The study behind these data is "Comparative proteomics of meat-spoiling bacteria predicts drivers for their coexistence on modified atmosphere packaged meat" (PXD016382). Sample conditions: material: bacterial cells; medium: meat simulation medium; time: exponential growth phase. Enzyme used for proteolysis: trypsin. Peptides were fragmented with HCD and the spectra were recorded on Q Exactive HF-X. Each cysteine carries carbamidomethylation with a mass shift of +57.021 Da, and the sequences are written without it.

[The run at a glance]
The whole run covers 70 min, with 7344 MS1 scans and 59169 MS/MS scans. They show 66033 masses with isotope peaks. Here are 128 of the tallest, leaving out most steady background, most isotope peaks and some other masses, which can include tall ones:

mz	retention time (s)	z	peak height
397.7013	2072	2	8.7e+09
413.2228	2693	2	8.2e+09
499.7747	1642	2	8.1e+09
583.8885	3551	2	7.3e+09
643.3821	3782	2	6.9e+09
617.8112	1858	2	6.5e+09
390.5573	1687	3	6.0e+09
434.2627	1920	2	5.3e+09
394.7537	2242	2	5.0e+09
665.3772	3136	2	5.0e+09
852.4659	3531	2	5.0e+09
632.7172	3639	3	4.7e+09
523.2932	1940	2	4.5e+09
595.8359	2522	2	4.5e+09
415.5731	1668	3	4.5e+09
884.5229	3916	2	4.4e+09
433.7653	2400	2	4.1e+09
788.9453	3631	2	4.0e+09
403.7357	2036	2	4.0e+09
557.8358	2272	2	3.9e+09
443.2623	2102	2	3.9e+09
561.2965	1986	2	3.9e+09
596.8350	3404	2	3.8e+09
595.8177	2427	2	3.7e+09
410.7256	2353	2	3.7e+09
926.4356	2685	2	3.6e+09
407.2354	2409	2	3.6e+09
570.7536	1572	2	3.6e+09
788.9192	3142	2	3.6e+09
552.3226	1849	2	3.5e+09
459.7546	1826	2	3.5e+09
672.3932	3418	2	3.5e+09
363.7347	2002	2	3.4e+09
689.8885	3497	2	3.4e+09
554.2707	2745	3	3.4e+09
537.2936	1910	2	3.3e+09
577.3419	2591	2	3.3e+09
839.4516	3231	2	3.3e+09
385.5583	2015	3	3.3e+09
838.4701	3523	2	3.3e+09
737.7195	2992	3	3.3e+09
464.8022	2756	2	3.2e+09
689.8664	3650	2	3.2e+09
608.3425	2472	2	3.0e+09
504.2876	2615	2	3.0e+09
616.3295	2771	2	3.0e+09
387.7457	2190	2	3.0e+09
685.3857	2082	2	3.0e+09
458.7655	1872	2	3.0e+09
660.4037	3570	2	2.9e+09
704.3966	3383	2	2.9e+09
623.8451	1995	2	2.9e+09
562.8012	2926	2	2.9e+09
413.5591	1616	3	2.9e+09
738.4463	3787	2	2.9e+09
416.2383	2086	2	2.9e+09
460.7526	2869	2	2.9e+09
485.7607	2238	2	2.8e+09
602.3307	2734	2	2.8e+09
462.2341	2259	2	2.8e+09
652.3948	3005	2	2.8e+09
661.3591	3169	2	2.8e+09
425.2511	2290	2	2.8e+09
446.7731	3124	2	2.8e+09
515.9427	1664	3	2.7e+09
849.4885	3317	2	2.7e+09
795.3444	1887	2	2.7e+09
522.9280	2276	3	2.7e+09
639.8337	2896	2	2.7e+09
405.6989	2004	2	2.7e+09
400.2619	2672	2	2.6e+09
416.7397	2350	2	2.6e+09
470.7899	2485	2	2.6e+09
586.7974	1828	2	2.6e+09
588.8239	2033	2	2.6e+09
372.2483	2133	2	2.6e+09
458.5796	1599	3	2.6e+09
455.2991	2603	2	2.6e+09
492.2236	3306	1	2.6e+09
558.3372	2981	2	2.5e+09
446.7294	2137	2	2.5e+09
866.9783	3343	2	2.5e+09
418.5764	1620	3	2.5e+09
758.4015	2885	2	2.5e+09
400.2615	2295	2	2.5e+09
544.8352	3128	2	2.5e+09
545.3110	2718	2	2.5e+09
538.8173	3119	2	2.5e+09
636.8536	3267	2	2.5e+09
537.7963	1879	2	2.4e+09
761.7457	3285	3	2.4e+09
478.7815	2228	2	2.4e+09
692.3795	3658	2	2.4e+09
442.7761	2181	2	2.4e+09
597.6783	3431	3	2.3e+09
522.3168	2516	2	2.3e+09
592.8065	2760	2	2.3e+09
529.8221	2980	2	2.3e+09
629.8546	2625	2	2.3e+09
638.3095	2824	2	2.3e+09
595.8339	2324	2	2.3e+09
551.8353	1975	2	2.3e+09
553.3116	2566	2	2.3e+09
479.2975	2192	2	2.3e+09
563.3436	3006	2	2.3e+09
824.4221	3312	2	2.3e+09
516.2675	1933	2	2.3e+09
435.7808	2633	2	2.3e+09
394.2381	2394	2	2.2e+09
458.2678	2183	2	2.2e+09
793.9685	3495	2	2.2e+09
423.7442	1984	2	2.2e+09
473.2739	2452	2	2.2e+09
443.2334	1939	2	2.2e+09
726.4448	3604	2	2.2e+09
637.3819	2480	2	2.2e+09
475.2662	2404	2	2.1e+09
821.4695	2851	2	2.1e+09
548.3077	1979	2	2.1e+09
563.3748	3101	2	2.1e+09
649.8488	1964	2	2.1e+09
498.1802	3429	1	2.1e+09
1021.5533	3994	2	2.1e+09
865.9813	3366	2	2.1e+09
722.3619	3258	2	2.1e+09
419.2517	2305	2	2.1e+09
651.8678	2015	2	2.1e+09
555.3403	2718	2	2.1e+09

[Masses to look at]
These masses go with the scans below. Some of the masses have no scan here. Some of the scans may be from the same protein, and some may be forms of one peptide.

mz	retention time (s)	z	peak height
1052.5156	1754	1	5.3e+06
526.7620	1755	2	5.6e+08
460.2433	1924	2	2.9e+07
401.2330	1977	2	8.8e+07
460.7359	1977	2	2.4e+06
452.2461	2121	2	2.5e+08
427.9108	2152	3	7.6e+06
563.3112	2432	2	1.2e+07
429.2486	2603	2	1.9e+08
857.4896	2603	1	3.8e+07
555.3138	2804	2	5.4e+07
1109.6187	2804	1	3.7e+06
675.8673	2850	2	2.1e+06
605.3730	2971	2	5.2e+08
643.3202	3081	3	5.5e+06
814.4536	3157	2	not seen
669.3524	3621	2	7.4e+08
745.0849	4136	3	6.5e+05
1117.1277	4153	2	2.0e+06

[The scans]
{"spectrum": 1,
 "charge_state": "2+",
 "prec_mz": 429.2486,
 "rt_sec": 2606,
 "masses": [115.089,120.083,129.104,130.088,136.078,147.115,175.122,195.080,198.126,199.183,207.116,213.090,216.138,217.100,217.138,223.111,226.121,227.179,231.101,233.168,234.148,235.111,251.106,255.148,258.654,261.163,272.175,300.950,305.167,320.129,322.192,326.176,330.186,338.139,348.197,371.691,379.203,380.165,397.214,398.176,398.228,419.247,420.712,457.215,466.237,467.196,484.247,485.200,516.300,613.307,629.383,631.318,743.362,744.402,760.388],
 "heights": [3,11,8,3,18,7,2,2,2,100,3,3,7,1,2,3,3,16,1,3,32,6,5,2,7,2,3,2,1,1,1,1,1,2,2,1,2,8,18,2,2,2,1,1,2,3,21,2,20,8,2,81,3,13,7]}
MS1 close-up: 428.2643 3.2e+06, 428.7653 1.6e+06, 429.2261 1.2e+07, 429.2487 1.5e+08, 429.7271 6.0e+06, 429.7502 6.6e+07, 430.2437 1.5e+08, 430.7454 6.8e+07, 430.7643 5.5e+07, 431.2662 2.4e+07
Proposed sequence: LIFSYSK
Assignment confidence: secure
Protein: Enoyl-[acyl-carrier-protein] reductase [NADH] (fabI, A0A1D2KV25)
Ions assigned:
147.115  y1 +K
234.148  y2 +S
397.214  y3 +Y
484.247  y4 +S
631.318  y5 +F
744.402  y6 +I
227.179  b2 +LI
129.104  y1-H2O
130.088  y1-NH3
216.138  y2-H2O
379.203  y3-H2O
466.237  y4-H2O
613.307  y5-H2O
199.183  a2
207.116  int. FS-CO
217.100  int. FS-H2O
223.111  int. SY-CO
233.168  int. IF-CO
235.111  int. FS
251.106  int. SY
261.163  int. IF
320.129  int. SYS-H2O
330.186  int. IFS-H2O
338.139  int. SYS
348.197  int. IFS
380.165  int. FSY-H2O
398.176  int. FSY
120.083  F immonium
136.078  Y immonium

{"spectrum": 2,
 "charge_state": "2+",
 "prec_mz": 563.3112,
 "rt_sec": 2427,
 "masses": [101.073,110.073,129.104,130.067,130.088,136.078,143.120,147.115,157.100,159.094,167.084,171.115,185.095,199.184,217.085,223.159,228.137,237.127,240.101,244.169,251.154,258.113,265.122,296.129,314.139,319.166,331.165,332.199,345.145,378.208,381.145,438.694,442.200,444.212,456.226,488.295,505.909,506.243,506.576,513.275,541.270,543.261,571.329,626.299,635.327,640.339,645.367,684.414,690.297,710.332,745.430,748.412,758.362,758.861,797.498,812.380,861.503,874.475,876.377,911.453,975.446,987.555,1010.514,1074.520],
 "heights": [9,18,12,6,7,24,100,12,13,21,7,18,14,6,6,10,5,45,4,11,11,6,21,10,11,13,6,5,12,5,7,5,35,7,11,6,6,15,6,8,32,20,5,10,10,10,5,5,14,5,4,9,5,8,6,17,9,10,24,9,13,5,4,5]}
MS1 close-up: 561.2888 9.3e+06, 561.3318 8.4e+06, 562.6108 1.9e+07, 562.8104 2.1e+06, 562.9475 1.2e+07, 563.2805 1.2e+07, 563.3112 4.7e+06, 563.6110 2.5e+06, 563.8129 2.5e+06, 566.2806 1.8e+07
Proposed sequence: TYLIM[Oxidation]GVANK
Assignment confidence: secure
Protein: Enoyl-[acyl-carrier-protein] reductase [NADH] (fabI, A0A1D2KV25)
Ions assigned:
147.115  y1 +K
332.199  y3 +AN
635.327  y6 +M[Oxidation]GV
748.412  y7 +I
861.503  y8 +L
265.122  b2 +TY
378.208  b3 +L
129.104  y1-H2O
130.088  y1-NH3
571.329  y6-CH4SO
684.414  y7-CH4SO
797.498  y8-CH4SO
237.127  a2
136.078  Y immonium
Further peaks fit a co-eluting peptide: GLPSEQVVWM[Oxidation]SHGDK (3+), giving b2 171.115, y3 319.166, y4 456.226, y5 543.261, y6 690.297, y7 876.377, y8 975.446, y9 1074.520

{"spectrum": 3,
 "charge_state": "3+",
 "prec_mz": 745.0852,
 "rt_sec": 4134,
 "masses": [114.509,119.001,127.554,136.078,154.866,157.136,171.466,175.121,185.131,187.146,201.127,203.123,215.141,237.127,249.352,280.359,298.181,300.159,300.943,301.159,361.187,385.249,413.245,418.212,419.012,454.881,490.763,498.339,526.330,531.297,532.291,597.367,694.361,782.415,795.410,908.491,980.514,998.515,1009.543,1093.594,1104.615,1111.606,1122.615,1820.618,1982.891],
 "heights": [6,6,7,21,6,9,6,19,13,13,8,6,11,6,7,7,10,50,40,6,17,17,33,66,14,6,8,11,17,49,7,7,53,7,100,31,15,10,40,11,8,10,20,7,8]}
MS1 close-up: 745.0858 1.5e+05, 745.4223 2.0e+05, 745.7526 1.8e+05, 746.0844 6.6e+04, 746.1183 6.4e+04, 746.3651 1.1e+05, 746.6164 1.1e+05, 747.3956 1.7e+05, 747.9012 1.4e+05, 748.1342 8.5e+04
Proposed sequence: LADLLAENASLLTLTYLGGER
Assignment confidence: secure
Protein: Enoyl-[acyl-carrier-protein] reductase [NADH] (fabI, A0A1D2KV25)
Ions assigned:
175.121  y1 +R
361.187  y3 +GE
418.212  y4 +G
531.297  y5 +L
694.361  y6 +Y
795.410  y7 +T
908.491  y8 +L
1009.543  y9 +T
185.131  b2 +LA
300.159  b3 +D
413.245  b4 +L
526.330  b5 +L
597.367  b6 +A
1111.606  b11
1104.615  y10-H2O
980.514  b10-H2O
1093.594  b11-H2O
157.136  a2
385.249  a4
187.146  int. LT-CO
201.127  int. SL
215.141  int. LT
136.078  Y immonium

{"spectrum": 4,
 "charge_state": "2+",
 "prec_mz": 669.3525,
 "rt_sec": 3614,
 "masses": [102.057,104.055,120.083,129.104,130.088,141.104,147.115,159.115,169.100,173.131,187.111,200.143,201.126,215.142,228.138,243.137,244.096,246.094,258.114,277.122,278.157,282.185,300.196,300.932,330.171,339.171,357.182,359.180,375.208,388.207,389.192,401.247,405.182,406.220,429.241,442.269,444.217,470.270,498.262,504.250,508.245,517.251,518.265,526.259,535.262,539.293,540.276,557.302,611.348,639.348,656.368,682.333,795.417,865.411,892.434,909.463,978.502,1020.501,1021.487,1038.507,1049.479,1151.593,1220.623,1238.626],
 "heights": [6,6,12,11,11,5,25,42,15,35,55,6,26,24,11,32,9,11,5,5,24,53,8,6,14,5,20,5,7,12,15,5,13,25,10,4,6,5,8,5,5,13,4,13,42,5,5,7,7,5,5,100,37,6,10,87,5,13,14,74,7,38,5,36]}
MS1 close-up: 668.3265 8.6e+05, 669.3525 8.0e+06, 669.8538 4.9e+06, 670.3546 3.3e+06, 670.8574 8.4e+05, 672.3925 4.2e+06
Proposed sequence: VSLENLFEQMK
Assignment confidence: secure
Protein: Translation initiation factor IF-2 (infB, A0A1D2K5S3)
Ions assigned:
147.115  y1 +K
278.157  y2 +M
406.220  y3 +Q
535.262  y4 +E
682.333  y5 +F
795.417  y6 +L
909.463  y7 +N
1038.507  y8 +E
1151.593  y9 +L
1238.626  y10 +S
187.111  b2 +VS
300.196  b3 +L
429.241  b4 +E
656.368  b6 +NL
129.104  y1-H2O
130.088  y1-NH3
388.207  y3-H2O
389.192  y3-NH3
517.251  y4-H2O
892.434  y7-NH3
1020.501  y8-H2O
1021.487  y8-NH3
1220.623  y10-H2O
169.100  b2-H2O
282.185  b3-H2O
526.259  b5-NH3
639.348  b6-NH3
159.115  a2
401.247  a4
173.131  int. SL-CO
200.143  int. NL-CO
201.126  int. SL
215.142  int. LE-CO
228.138  int. NL
243.137  int. LE
244.096  int. EN
258.114  int. EQ
277.122  int. FE
330.171  int. SLE
339.171  int. LEN-H2O
357.182  int. LEN
375.208  int. NLF
405.182  int. FEQ
444.217  int. SLEN
470.270  int. LENL
504.250  int. ENLF
518.265  int. LFEQ
102.057  E immonium
104.055  M immonium
120.083  F immonium

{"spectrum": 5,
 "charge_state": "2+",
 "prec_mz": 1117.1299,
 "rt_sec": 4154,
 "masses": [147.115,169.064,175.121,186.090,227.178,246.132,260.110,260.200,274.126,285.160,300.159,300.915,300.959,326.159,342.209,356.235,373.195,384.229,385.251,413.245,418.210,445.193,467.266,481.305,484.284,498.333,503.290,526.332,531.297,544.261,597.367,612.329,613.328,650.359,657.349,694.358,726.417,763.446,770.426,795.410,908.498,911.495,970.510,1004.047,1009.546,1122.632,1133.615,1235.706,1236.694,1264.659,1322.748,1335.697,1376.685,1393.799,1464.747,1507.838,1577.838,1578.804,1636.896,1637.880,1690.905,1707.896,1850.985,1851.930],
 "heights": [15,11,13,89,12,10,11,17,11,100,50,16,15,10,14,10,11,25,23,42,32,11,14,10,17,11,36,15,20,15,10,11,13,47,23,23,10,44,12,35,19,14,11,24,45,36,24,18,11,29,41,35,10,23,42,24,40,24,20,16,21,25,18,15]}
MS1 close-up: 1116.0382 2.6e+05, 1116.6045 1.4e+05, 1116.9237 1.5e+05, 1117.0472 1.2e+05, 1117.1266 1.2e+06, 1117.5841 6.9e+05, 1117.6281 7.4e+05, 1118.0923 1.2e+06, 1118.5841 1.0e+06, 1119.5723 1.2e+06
Same neutral mass as scan 3, in a different charge state and at about the same time. Recurring here: that scan's b6, y1, y4, y5, y6, y7, y8 and y9.
Proposed sequence: LADLLAENASLLTLTYLGGER
Assignment confidence: probable
Protein: Enoyl-[acyl-carrier-protein] reductase [NADH] (fabI, A0A1D2KV25)
Ions assigned:
175.121  y1 +R
418.210  y4 +GGE
531.297  y5 +L
694.358  y6 +Y
795.410  y7 +T
908.498  y8 +L
1009.546  y9 +T
1122.632  y10 +L
1235.706  y11 +L
1322.748  y12 +S
1393.799  y13 +A
1507.838  y14 +N
1636.896  y15 +E
1707.896  y16 +A
300.159  b3 +LAD
413.245  b4 +L
526.332  b5 +L
597.367  b6 +A
726.417  b7 +E
911.495  b9 +NA
1690.905  y16-NH3
385.251  a4
498.333  a5
342.209  int. DLL

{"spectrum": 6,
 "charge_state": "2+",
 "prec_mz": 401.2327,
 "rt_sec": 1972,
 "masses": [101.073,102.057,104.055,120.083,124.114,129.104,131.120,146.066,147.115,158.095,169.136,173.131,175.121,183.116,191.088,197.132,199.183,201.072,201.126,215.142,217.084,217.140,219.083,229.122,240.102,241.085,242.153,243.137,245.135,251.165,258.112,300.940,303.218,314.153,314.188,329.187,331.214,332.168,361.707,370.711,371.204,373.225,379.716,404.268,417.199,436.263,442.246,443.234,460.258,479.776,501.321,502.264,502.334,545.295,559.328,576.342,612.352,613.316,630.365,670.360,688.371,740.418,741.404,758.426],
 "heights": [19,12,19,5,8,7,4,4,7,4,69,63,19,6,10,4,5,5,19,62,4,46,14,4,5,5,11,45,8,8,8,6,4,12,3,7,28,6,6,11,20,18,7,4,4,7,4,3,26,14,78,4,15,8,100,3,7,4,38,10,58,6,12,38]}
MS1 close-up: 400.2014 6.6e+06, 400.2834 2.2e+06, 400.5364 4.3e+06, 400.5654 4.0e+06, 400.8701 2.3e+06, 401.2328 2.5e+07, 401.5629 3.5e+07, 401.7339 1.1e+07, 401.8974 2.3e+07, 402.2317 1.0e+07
Proposed sequence: IEVEGVR
Assignment confidence: secure
Protein: Translation initiation factor IF-2 (infB, A0A1D2K5S3)
Ions assigned:
175.121  y1 +R
331.214  y3 +GV
460.258  y4 +E
559.328  y5 +V
688.371  y6 +E
243.137  b2 +IE
158.095  y1-NH3
314.188  y3-NH3
442.246  y4-H2O
443.234  y4-NH3
670.360  y6-H2O
215.142  a2
102.057  E immonium
Further peaks fit a co-eluting peptide: IMSLQEPTRK (3+), giving y1 147.115, b2 245.135, y2 303.218, b3 332.168, y3 404.268, y4 501.321, y5 630.365, y6 758.426

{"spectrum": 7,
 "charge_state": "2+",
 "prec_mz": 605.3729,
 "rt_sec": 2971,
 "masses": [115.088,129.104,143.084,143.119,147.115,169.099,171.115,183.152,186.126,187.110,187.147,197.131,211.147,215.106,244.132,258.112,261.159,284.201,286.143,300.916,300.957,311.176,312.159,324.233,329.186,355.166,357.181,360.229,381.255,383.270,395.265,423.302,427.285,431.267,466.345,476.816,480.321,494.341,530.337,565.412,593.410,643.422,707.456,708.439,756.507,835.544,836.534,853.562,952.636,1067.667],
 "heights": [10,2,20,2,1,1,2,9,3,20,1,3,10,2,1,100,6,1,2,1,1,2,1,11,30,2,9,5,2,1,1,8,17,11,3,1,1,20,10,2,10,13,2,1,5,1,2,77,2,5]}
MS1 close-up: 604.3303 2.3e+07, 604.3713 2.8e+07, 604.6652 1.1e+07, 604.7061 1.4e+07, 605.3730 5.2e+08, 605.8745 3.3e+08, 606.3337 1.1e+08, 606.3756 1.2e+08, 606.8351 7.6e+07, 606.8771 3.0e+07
Proposed sequence: AADVPIIVAVNK
Assignment confidence: secure
Protein: Translation initiation factor IF-2 (infB, A0A1D2K5S3)
Ions assigned:
147.115  y1 +K
261.159  y2 +N
360.229  y3 +V
431.267  y4 +A
530.337  y5 +V
643.422  y6 +I
756.507  y7 +I
853.562  y8 +P
427.285  y8++
952.636  y9 +V
476.816  y9++
1067.667  y10 +D
143.084  b2 +AA
258.112  b3 +D
357.181  b4 +V
129.104  y1-H2O
244.132  y2-NH3
836.534  y8-NH3
115.088  a2
329.186  a4
143.119  int. VA-CO
171.115  int. VA
183.152  int. PI-CO
187.110  int. DV-CO
197.131  int. VP
211.147  int. PI
215.106  int. DV
284.201  int. IVA
286.143  int. ADV
312.159  int. DVP
324.233  int. PII
383.270  int. IVAV
423.302  int. VPII
494.341  int. PIIVA
593.410  int. PIIVAV

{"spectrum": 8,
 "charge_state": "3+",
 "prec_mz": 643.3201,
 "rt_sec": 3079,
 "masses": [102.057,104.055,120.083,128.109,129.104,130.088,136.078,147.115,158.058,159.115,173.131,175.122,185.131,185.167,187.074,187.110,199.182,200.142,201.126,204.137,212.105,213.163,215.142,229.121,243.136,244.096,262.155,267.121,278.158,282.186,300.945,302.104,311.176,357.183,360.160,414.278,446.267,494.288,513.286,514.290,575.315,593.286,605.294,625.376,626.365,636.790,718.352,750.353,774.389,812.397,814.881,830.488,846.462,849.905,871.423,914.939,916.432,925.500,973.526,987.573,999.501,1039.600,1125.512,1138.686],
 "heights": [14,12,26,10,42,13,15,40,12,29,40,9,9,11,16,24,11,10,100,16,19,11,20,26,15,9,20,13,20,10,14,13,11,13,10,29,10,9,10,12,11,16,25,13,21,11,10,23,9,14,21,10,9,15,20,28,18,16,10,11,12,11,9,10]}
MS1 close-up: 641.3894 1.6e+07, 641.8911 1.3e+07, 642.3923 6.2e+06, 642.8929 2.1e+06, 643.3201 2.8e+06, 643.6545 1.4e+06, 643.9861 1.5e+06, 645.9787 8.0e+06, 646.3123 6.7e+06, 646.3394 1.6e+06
Compared with scan 4, the neutral mass is about 590.25 Da heavier. Recurring here: scan 4's b2, y1 and y2. Moved by the same mass: scan 4's y4 to 1125.512 (y9 here).
Proposed sequence: VSLENLFEQM[Oxidation]KEGEMK
Assignment confidence: secure
Protein: Translation initiation factor IF-2 (infB, A0A1D2K5S3)
Ions assigned:
147.115  y1 +K
278.158  y2 +M
1125.512  y9
636.790  y10++ +F
750.353  y12++ +NL
814.881  y13++ +E
871.423  y14++ +L
914.939  y15++ +S
187.110  b2 +VS
129.104  y1-H2O
130.088  y1-NH3
282.186  b3-H2O
159.115  a2
357.183  int. LEN
102.057  E immonium
104.055  M immonium
120.083  F immonium

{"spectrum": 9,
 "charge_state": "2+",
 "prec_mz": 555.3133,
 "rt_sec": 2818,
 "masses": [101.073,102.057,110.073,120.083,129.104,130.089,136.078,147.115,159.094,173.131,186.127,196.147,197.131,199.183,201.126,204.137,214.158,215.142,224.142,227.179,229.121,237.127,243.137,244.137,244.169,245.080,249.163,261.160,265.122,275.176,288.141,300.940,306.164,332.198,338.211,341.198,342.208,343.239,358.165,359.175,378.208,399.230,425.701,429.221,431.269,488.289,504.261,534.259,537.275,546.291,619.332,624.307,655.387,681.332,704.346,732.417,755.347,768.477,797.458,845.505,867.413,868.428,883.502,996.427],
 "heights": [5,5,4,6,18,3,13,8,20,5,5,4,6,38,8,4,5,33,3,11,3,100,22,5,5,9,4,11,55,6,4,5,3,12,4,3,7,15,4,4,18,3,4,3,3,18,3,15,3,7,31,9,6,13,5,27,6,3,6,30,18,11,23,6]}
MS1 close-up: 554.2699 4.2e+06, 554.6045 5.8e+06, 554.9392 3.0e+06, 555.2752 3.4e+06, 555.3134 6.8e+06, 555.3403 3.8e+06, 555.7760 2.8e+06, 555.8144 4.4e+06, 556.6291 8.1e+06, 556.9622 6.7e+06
Relative to scan 2, the neutral mass is about 16.00 Da lighter. Recurring here: scan 2's b2, b3, y1 and y3. Moved by the same mass: that scan's y6 to 619.332, y7 to 732.417, y8 to 845.505.
Proposed sequence: TYLIMGVANK
Assignment confidence: secure
Protein: Enoyl-[acyl-carrier-protein] reductase [NADH] (fabI, A0A1D2KV25)
Ions assigned:
147.115  y1 +K
261.160  y2 +N
332.198  y3 +A
431.269  y4 +V
488.289  y5 +G
619.332  y6 +M
732.417  y7 +I
845.505  y8 +L
265.122  b2 +TY
378.208  b3 +L
129.104  y1-H2O
130.089  y1-NH3
237.127  a2
199.183  int. LI-CO
227.179  int. LI
288.141  int. MGV
136.078  Y immonium
Further peaks fit a co-eluting peptide: IEDELEDLAEYHGK (3+), giving y2 204.137, b2 243.137, y3 341.198, b3 358.165, y4 504.261, y6 704.346

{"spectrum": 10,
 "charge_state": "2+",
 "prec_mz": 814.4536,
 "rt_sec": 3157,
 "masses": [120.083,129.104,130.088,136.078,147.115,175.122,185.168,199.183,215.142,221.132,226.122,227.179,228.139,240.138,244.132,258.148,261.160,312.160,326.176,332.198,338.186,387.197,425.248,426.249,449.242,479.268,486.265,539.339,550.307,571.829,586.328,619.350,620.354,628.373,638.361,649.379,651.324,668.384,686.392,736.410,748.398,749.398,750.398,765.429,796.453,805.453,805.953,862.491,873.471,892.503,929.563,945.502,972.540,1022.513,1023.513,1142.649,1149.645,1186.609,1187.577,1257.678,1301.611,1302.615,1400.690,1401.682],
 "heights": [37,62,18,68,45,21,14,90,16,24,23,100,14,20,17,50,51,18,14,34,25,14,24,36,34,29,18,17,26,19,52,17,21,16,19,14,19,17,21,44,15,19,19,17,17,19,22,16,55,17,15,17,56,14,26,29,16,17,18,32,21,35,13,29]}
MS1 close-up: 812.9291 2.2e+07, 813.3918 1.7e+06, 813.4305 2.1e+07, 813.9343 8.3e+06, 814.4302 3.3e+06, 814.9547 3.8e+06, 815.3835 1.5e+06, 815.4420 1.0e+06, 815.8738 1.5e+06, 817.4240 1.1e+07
Proposed sequence: VGTLN[Deamidated]GIVHSVAFANK
Assignment confidence: secure
Protein: Enoyl-[acyl-carrier-protein] reductase [NADH] (fabI, A0A1D2KV25)
Ions assigned:
147.115  y1 +K
261.160  y2 +N
332.198  y3 +A
479.268  y4 +F
550.307  y5 +A
649.379  y6 +V
736.410  y7 +S
873.471  y8 +H
972.540  y9 +V
1142.649  y11 +GI
571.829  y11++
1257.678  y12 +N[Deamidated]
258.148  b3 +VGT
486.265  b5 +LN[Deamidated]
892.503  b9
1149.645  b12 +SVA
130.088  y1-NH3
244.132  y2-NH3
240.138  b3-H2O
638.361  b7-H2O
129.104  a2
805.453  precursor-H2O++
215.142  int. TL
387.197  int. GTLN[Deamidated]
120.083  F immonium
805.953  precursor-H2O++ isotope

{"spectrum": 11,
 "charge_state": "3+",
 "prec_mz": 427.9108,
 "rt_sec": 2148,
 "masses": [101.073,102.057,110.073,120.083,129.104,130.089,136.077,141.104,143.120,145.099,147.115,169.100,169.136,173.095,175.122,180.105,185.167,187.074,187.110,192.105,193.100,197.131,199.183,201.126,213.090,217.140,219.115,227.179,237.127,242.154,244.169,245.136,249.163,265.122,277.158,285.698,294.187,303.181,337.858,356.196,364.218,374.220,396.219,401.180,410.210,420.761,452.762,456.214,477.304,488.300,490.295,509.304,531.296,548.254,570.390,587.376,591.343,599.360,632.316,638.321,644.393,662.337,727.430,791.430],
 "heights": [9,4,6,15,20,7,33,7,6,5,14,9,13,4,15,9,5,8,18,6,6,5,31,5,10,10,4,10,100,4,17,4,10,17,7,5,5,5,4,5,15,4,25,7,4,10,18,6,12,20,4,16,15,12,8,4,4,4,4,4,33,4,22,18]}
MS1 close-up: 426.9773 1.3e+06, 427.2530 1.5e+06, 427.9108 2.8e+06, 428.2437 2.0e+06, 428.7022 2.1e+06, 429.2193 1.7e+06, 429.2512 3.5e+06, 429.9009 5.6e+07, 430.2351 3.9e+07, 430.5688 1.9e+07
Compared with scan 2, the neutral mass is about 156.10 Da heavier. Recurring here: scan 2's b2. Shifted by that mass: scan 2's y3 to 488.300 (y4 here), y6 to 791.430 (y7 here).
Proposed sequence: TYLIM[Oxidation]GVANKR
Assignment confidence: secure
Protein: Enoyl-[acyl-carrier-protein] reductase [NADH] (fabI, A0A1D2KV25)
Ions assigned:
175.122  y1 +R
488.300  y4 +ANK
587.376  y5 +V
294.187  y5++
644.393  y6 +G
791.430  y7 +M[Oxidation]
396.219  y7++
452.762  y8++ +I
509.304  y9++ +L
265.122  b2 +TY
727.430  y7-CH4SO
364.218  y7-CH4SO++
420.761  y8-CH4SO++
477.304  y9-CH4SO++
237.127  a2
199.183  int. LI-CO
227.179  int. LI
249.163  int. YL-CO
277.158  int. YL
136.077  Y immonium

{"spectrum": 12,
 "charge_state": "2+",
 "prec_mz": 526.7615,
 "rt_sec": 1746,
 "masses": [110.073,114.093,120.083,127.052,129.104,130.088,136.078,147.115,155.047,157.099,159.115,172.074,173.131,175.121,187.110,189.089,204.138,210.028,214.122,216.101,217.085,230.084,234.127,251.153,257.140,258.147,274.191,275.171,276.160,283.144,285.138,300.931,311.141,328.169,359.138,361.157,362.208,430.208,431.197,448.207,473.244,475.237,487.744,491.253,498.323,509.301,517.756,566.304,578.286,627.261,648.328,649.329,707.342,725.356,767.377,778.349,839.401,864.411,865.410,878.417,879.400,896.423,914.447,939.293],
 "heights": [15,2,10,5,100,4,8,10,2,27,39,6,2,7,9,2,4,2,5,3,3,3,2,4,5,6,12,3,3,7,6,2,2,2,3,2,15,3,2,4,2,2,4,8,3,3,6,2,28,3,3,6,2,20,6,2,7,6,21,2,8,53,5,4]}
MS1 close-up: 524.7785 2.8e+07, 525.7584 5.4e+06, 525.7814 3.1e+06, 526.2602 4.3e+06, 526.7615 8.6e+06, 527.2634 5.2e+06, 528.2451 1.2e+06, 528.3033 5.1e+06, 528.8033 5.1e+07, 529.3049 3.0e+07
Proposed sequence: GVGNFSESQK
Assignment confidence: secure
Protein: Enoyl-[acyl-carrier-protein] reductase [NADH] (fabI, A0A1D2KV25)
Ions assigned:
147.115  y1 +K
362.208  y3 +SQ
491.253  y4 +E
578.286  y5 +S
725.356  y6 +F
839.401  y7 +N
896.423  y8 +G
157.099  b2 +GV
214.122  b3 +G
328.169  b4 +N
475.237  b5 +F
778.349  b8 +SES
130.088  y1-NH3
258.147  y2-NH3
473.244  y4-H2O
707.342  y6-H2O
878.417  y8-H2O
879.400  y8-NH3
311.141  b4-NH3
129.104  a2
517.756  precursor-H2O++
172.074  int. GN
189.089  int. SE-CO
216.101  int. SQ
217.085  int. SE
120.083  F immonium

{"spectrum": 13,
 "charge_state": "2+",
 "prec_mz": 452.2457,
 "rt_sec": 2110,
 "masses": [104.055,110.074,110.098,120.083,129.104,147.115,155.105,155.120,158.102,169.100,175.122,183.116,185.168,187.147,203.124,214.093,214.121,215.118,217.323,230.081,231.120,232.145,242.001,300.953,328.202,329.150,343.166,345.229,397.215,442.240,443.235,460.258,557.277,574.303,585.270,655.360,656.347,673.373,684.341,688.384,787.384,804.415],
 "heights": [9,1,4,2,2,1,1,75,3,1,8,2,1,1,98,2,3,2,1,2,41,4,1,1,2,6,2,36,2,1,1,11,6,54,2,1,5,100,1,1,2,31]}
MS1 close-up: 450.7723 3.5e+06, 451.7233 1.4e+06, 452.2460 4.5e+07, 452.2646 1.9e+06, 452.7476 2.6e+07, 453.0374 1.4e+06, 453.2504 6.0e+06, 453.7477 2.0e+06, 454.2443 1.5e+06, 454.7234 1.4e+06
Proposed sequence: VMVNDLGR
Assignment confidence: secure
Protein: Translation initiation factor IF-2 (infB, A0A1D2K5S3)
Ions assigned:
175.122  y1 +R
232.145  y2 +G
345.229  y3 +L
460.258  y4 +D
574.303  y5 +N
673.373  y6 +V
804.415  y7 +M
231.120  b2 +VM
215.118  y2-NH3
328.202  y3-NH3
557.277  y5-NH3
655.360  y6-H2O
656.347  y6-NH3
787.384  y7-NH3
203.124  a2
214.121  int. VN
230.081  int. ND
329.150  int. VND
343.166  int. NDL
104.055  M immonium

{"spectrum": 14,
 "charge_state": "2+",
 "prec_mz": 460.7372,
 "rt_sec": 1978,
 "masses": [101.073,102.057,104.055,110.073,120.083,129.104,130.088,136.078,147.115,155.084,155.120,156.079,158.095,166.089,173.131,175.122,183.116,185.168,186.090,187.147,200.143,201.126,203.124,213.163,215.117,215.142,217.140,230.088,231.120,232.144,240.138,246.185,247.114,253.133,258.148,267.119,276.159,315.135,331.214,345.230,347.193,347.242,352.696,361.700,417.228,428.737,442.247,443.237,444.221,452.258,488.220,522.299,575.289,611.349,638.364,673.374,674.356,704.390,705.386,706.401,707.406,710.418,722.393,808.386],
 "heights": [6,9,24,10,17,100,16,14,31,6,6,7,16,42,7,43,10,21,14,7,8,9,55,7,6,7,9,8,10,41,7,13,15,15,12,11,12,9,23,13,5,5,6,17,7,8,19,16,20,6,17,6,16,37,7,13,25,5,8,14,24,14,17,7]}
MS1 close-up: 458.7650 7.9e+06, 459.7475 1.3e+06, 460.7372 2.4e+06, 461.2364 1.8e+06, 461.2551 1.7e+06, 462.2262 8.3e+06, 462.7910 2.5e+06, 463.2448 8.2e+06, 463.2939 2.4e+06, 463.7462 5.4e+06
Compared with scan 13, this peptide measures about 16.98 Da heavier. Shared peaks include scan 13's y1, y2 and y3.
Proposed sequence: VM[Oxidation]VN[Deamidated]DLGR
Assignment confidence: secure
Protein: Translation initiation factor IF-2 (infB, A0A1D2K5S3)
Ions assigned:
175.122  y1 +R
232.144  y2 +G
345.230  y3 +L
575.289  y5 +N[Deamidated]D
674.356  y6 +V
247.114  b2 +VM[Oxidation]
158.095  y1-NH3
215.117  y2-NH3
442.247  y4-H2O
183.116  b2-CH4SO
428.737  precursor-CH4SO++
104.055  M immonium

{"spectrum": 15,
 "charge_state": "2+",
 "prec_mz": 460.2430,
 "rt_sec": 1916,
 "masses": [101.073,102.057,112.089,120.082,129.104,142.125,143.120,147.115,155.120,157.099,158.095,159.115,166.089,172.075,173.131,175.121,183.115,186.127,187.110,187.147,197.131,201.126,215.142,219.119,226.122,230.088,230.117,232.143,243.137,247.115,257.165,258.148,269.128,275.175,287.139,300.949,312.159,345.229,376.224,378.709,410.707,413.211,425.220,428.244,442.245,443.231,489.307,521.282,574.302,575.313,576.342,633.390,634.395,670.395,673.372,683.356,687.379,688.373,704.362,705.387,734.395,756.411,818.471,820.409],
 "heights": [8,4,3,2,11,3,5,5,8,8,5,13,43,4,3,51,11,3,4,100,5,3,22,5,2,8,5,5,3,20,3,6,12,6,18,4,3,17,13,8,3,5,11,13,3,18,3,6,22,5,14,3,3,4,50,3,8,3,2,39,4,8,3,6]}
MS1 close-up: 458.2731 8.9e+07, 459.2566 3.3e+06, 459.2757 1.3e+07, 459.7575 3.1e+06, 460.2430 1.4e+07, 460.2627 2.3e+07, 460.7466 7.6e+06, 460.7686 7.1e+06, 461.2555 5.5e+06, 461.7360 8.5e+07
Compared with scan 14, the neutral mass is about 0.99 Da lighter. The peaks in common include scan 14's b2, y1, y2 and y3. Moved by the same mass: that scan's y5 to 574.302, y6 to 673.372.
Proposed sequence: VM[Oxidation]VNDLGR
Assignment confidence: secure
Protein: Translation initiation factor IF-2 (infB, A0A1D2K5S3)
Ions assigned:
175.121  y1 +R
232.143  y2 +G
345.229  y3 +L
574.302  y5 +ND
673.372  y6 +V
820.409  y7 +M[Oxidation]
410.707  y7++
247.115  b2 +VM[Oxidation]
158.095  y1-NH3
442.245  y4-H2O
443.231  y4-NH3
756.411  y7-CH4SO
378.709  y7-CH4SO++
183.115  b2-CH4SO
219.119  a2
428.244  precursor-CH4SO++
112.089  R-NH3 immonium
Further peaks fit a co-eluting peptide: TLESITQK (2+), giving y1 147.115, b2 215.142, y2 275.175, y3 376.224, y4 489.307, y5 576.342, y6 705.387, y7 818.471

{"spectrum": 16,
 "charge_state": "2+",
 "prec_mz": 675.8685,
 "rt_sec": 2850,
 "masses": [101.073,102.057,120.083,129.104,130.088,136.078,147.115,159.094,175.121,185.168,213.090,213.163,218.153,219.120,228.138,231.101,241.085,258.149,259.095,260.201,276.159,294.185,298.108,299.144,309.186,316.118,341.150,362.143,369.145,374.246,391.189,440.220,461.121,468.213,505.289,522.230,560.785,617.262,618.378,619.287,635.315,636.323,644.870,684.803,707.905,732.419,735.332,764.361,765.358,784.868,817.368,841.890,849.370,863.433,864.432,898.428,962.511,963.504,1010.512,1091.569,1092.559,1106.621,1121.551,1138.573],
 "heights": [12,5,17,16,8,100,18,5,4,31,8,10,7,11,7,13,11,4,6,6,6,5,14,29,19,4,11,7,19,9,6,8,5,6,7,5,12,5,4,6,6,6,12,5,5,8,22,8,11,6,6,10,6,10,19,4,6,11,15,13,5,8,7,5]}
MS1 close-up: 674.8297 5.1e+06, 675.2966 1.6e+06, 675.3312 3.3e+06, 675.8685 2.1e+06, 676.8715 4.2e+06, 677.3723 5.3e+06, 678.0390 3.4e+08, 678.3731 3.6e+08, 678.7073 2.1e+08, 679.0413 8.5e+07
Proposed sequence: VIQN[Deamidated]YNLMGVAK
Assignment confidence: probable
Other possibilities: VIQNYN[Deamidated]LMGVAK [outside chance]
Protein: Enoyl-[acyl-carrier-protein] reductase [NADH] (fabI, A0A1D2KV25)
Ions assigned under the best match:
147.115  y1 +K
218.153  y2 +A
374.246  y4 +GV
505.289  y5 +M
618.378  y6 +L
732.419  y7 +N
1010.512  y9 +N[Deamidated]Y
1138.573  y10 +Q
213.163  b2 +VI
129.104  y1-H2O
130.088  y1-NH3
1121.551  y10-NH3
185.168  a2
228.138  int. GVA
101.073  Q immonium
136.078  Y immonium

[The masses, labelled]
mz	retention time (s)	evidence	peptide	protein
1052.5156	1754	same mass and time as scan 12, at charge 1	GVGNFSESQK	fabI
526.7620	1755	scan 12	GVGNFSESQK	fabI
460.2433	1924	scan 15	VM[Oxidation]VNDLGR	infB
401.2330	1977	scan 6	IEVEGVR	infB
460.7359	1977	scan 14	VM[Oxidation]VN[Deamidated]DLGR	infB
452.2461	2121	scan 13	VMVNDLGR	infB
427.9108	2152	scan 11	TYLIM[Oxidation]GVANKR	fabI
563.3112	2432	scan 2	TYLIM[Oxidation]GVANK	fabI
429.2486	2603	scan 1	LIFSYSK	fabI
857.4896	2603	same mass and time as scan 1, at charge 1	LIFSYSK	fabI
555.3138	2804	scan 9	TYLIMGVANK	fabI
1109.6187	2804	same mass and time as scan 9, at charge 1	TYLIMGVANK	fabI
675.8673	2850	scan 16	VIQN[Deamidated]YNLMGVAK (site uncertain)	fabI
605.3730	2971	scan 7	AADVPIIVAVNK	infB
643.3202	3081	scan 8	VSLENLFEQM[Oxidation]KEGEMK	infB
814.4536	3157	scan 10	VGTLN[Deamidated]GIVHSVAFANK	fabI
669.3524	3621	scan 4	VSLENLFEQMK	infB
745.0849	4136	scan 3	LADLLAENASLLTLTYLGGER	fabI
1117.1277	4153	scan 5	LADLLAENASLLTLTYLGGER	fabI

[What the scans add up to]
- Scans 1, 2, 3, 5, 9, 10, 11, 12 and 16: 7 peptides of Enoyl-[acyl-carrier-protein] reductase [NADH] (fabI, A0A1D2KV25). These scans cover residues 9-19, 36-42, 87-102, 137-169 and 205-214 of its 262 residues.
- Scans 4, 6, 7, 8, 13, 14 and 15: 5 peptides of Translation initiation factor IF-2 (infB, A0A1D2K5S3). These scans cover residues 374-385, 494-501, 558-573 and 597-603 of its 777 residues.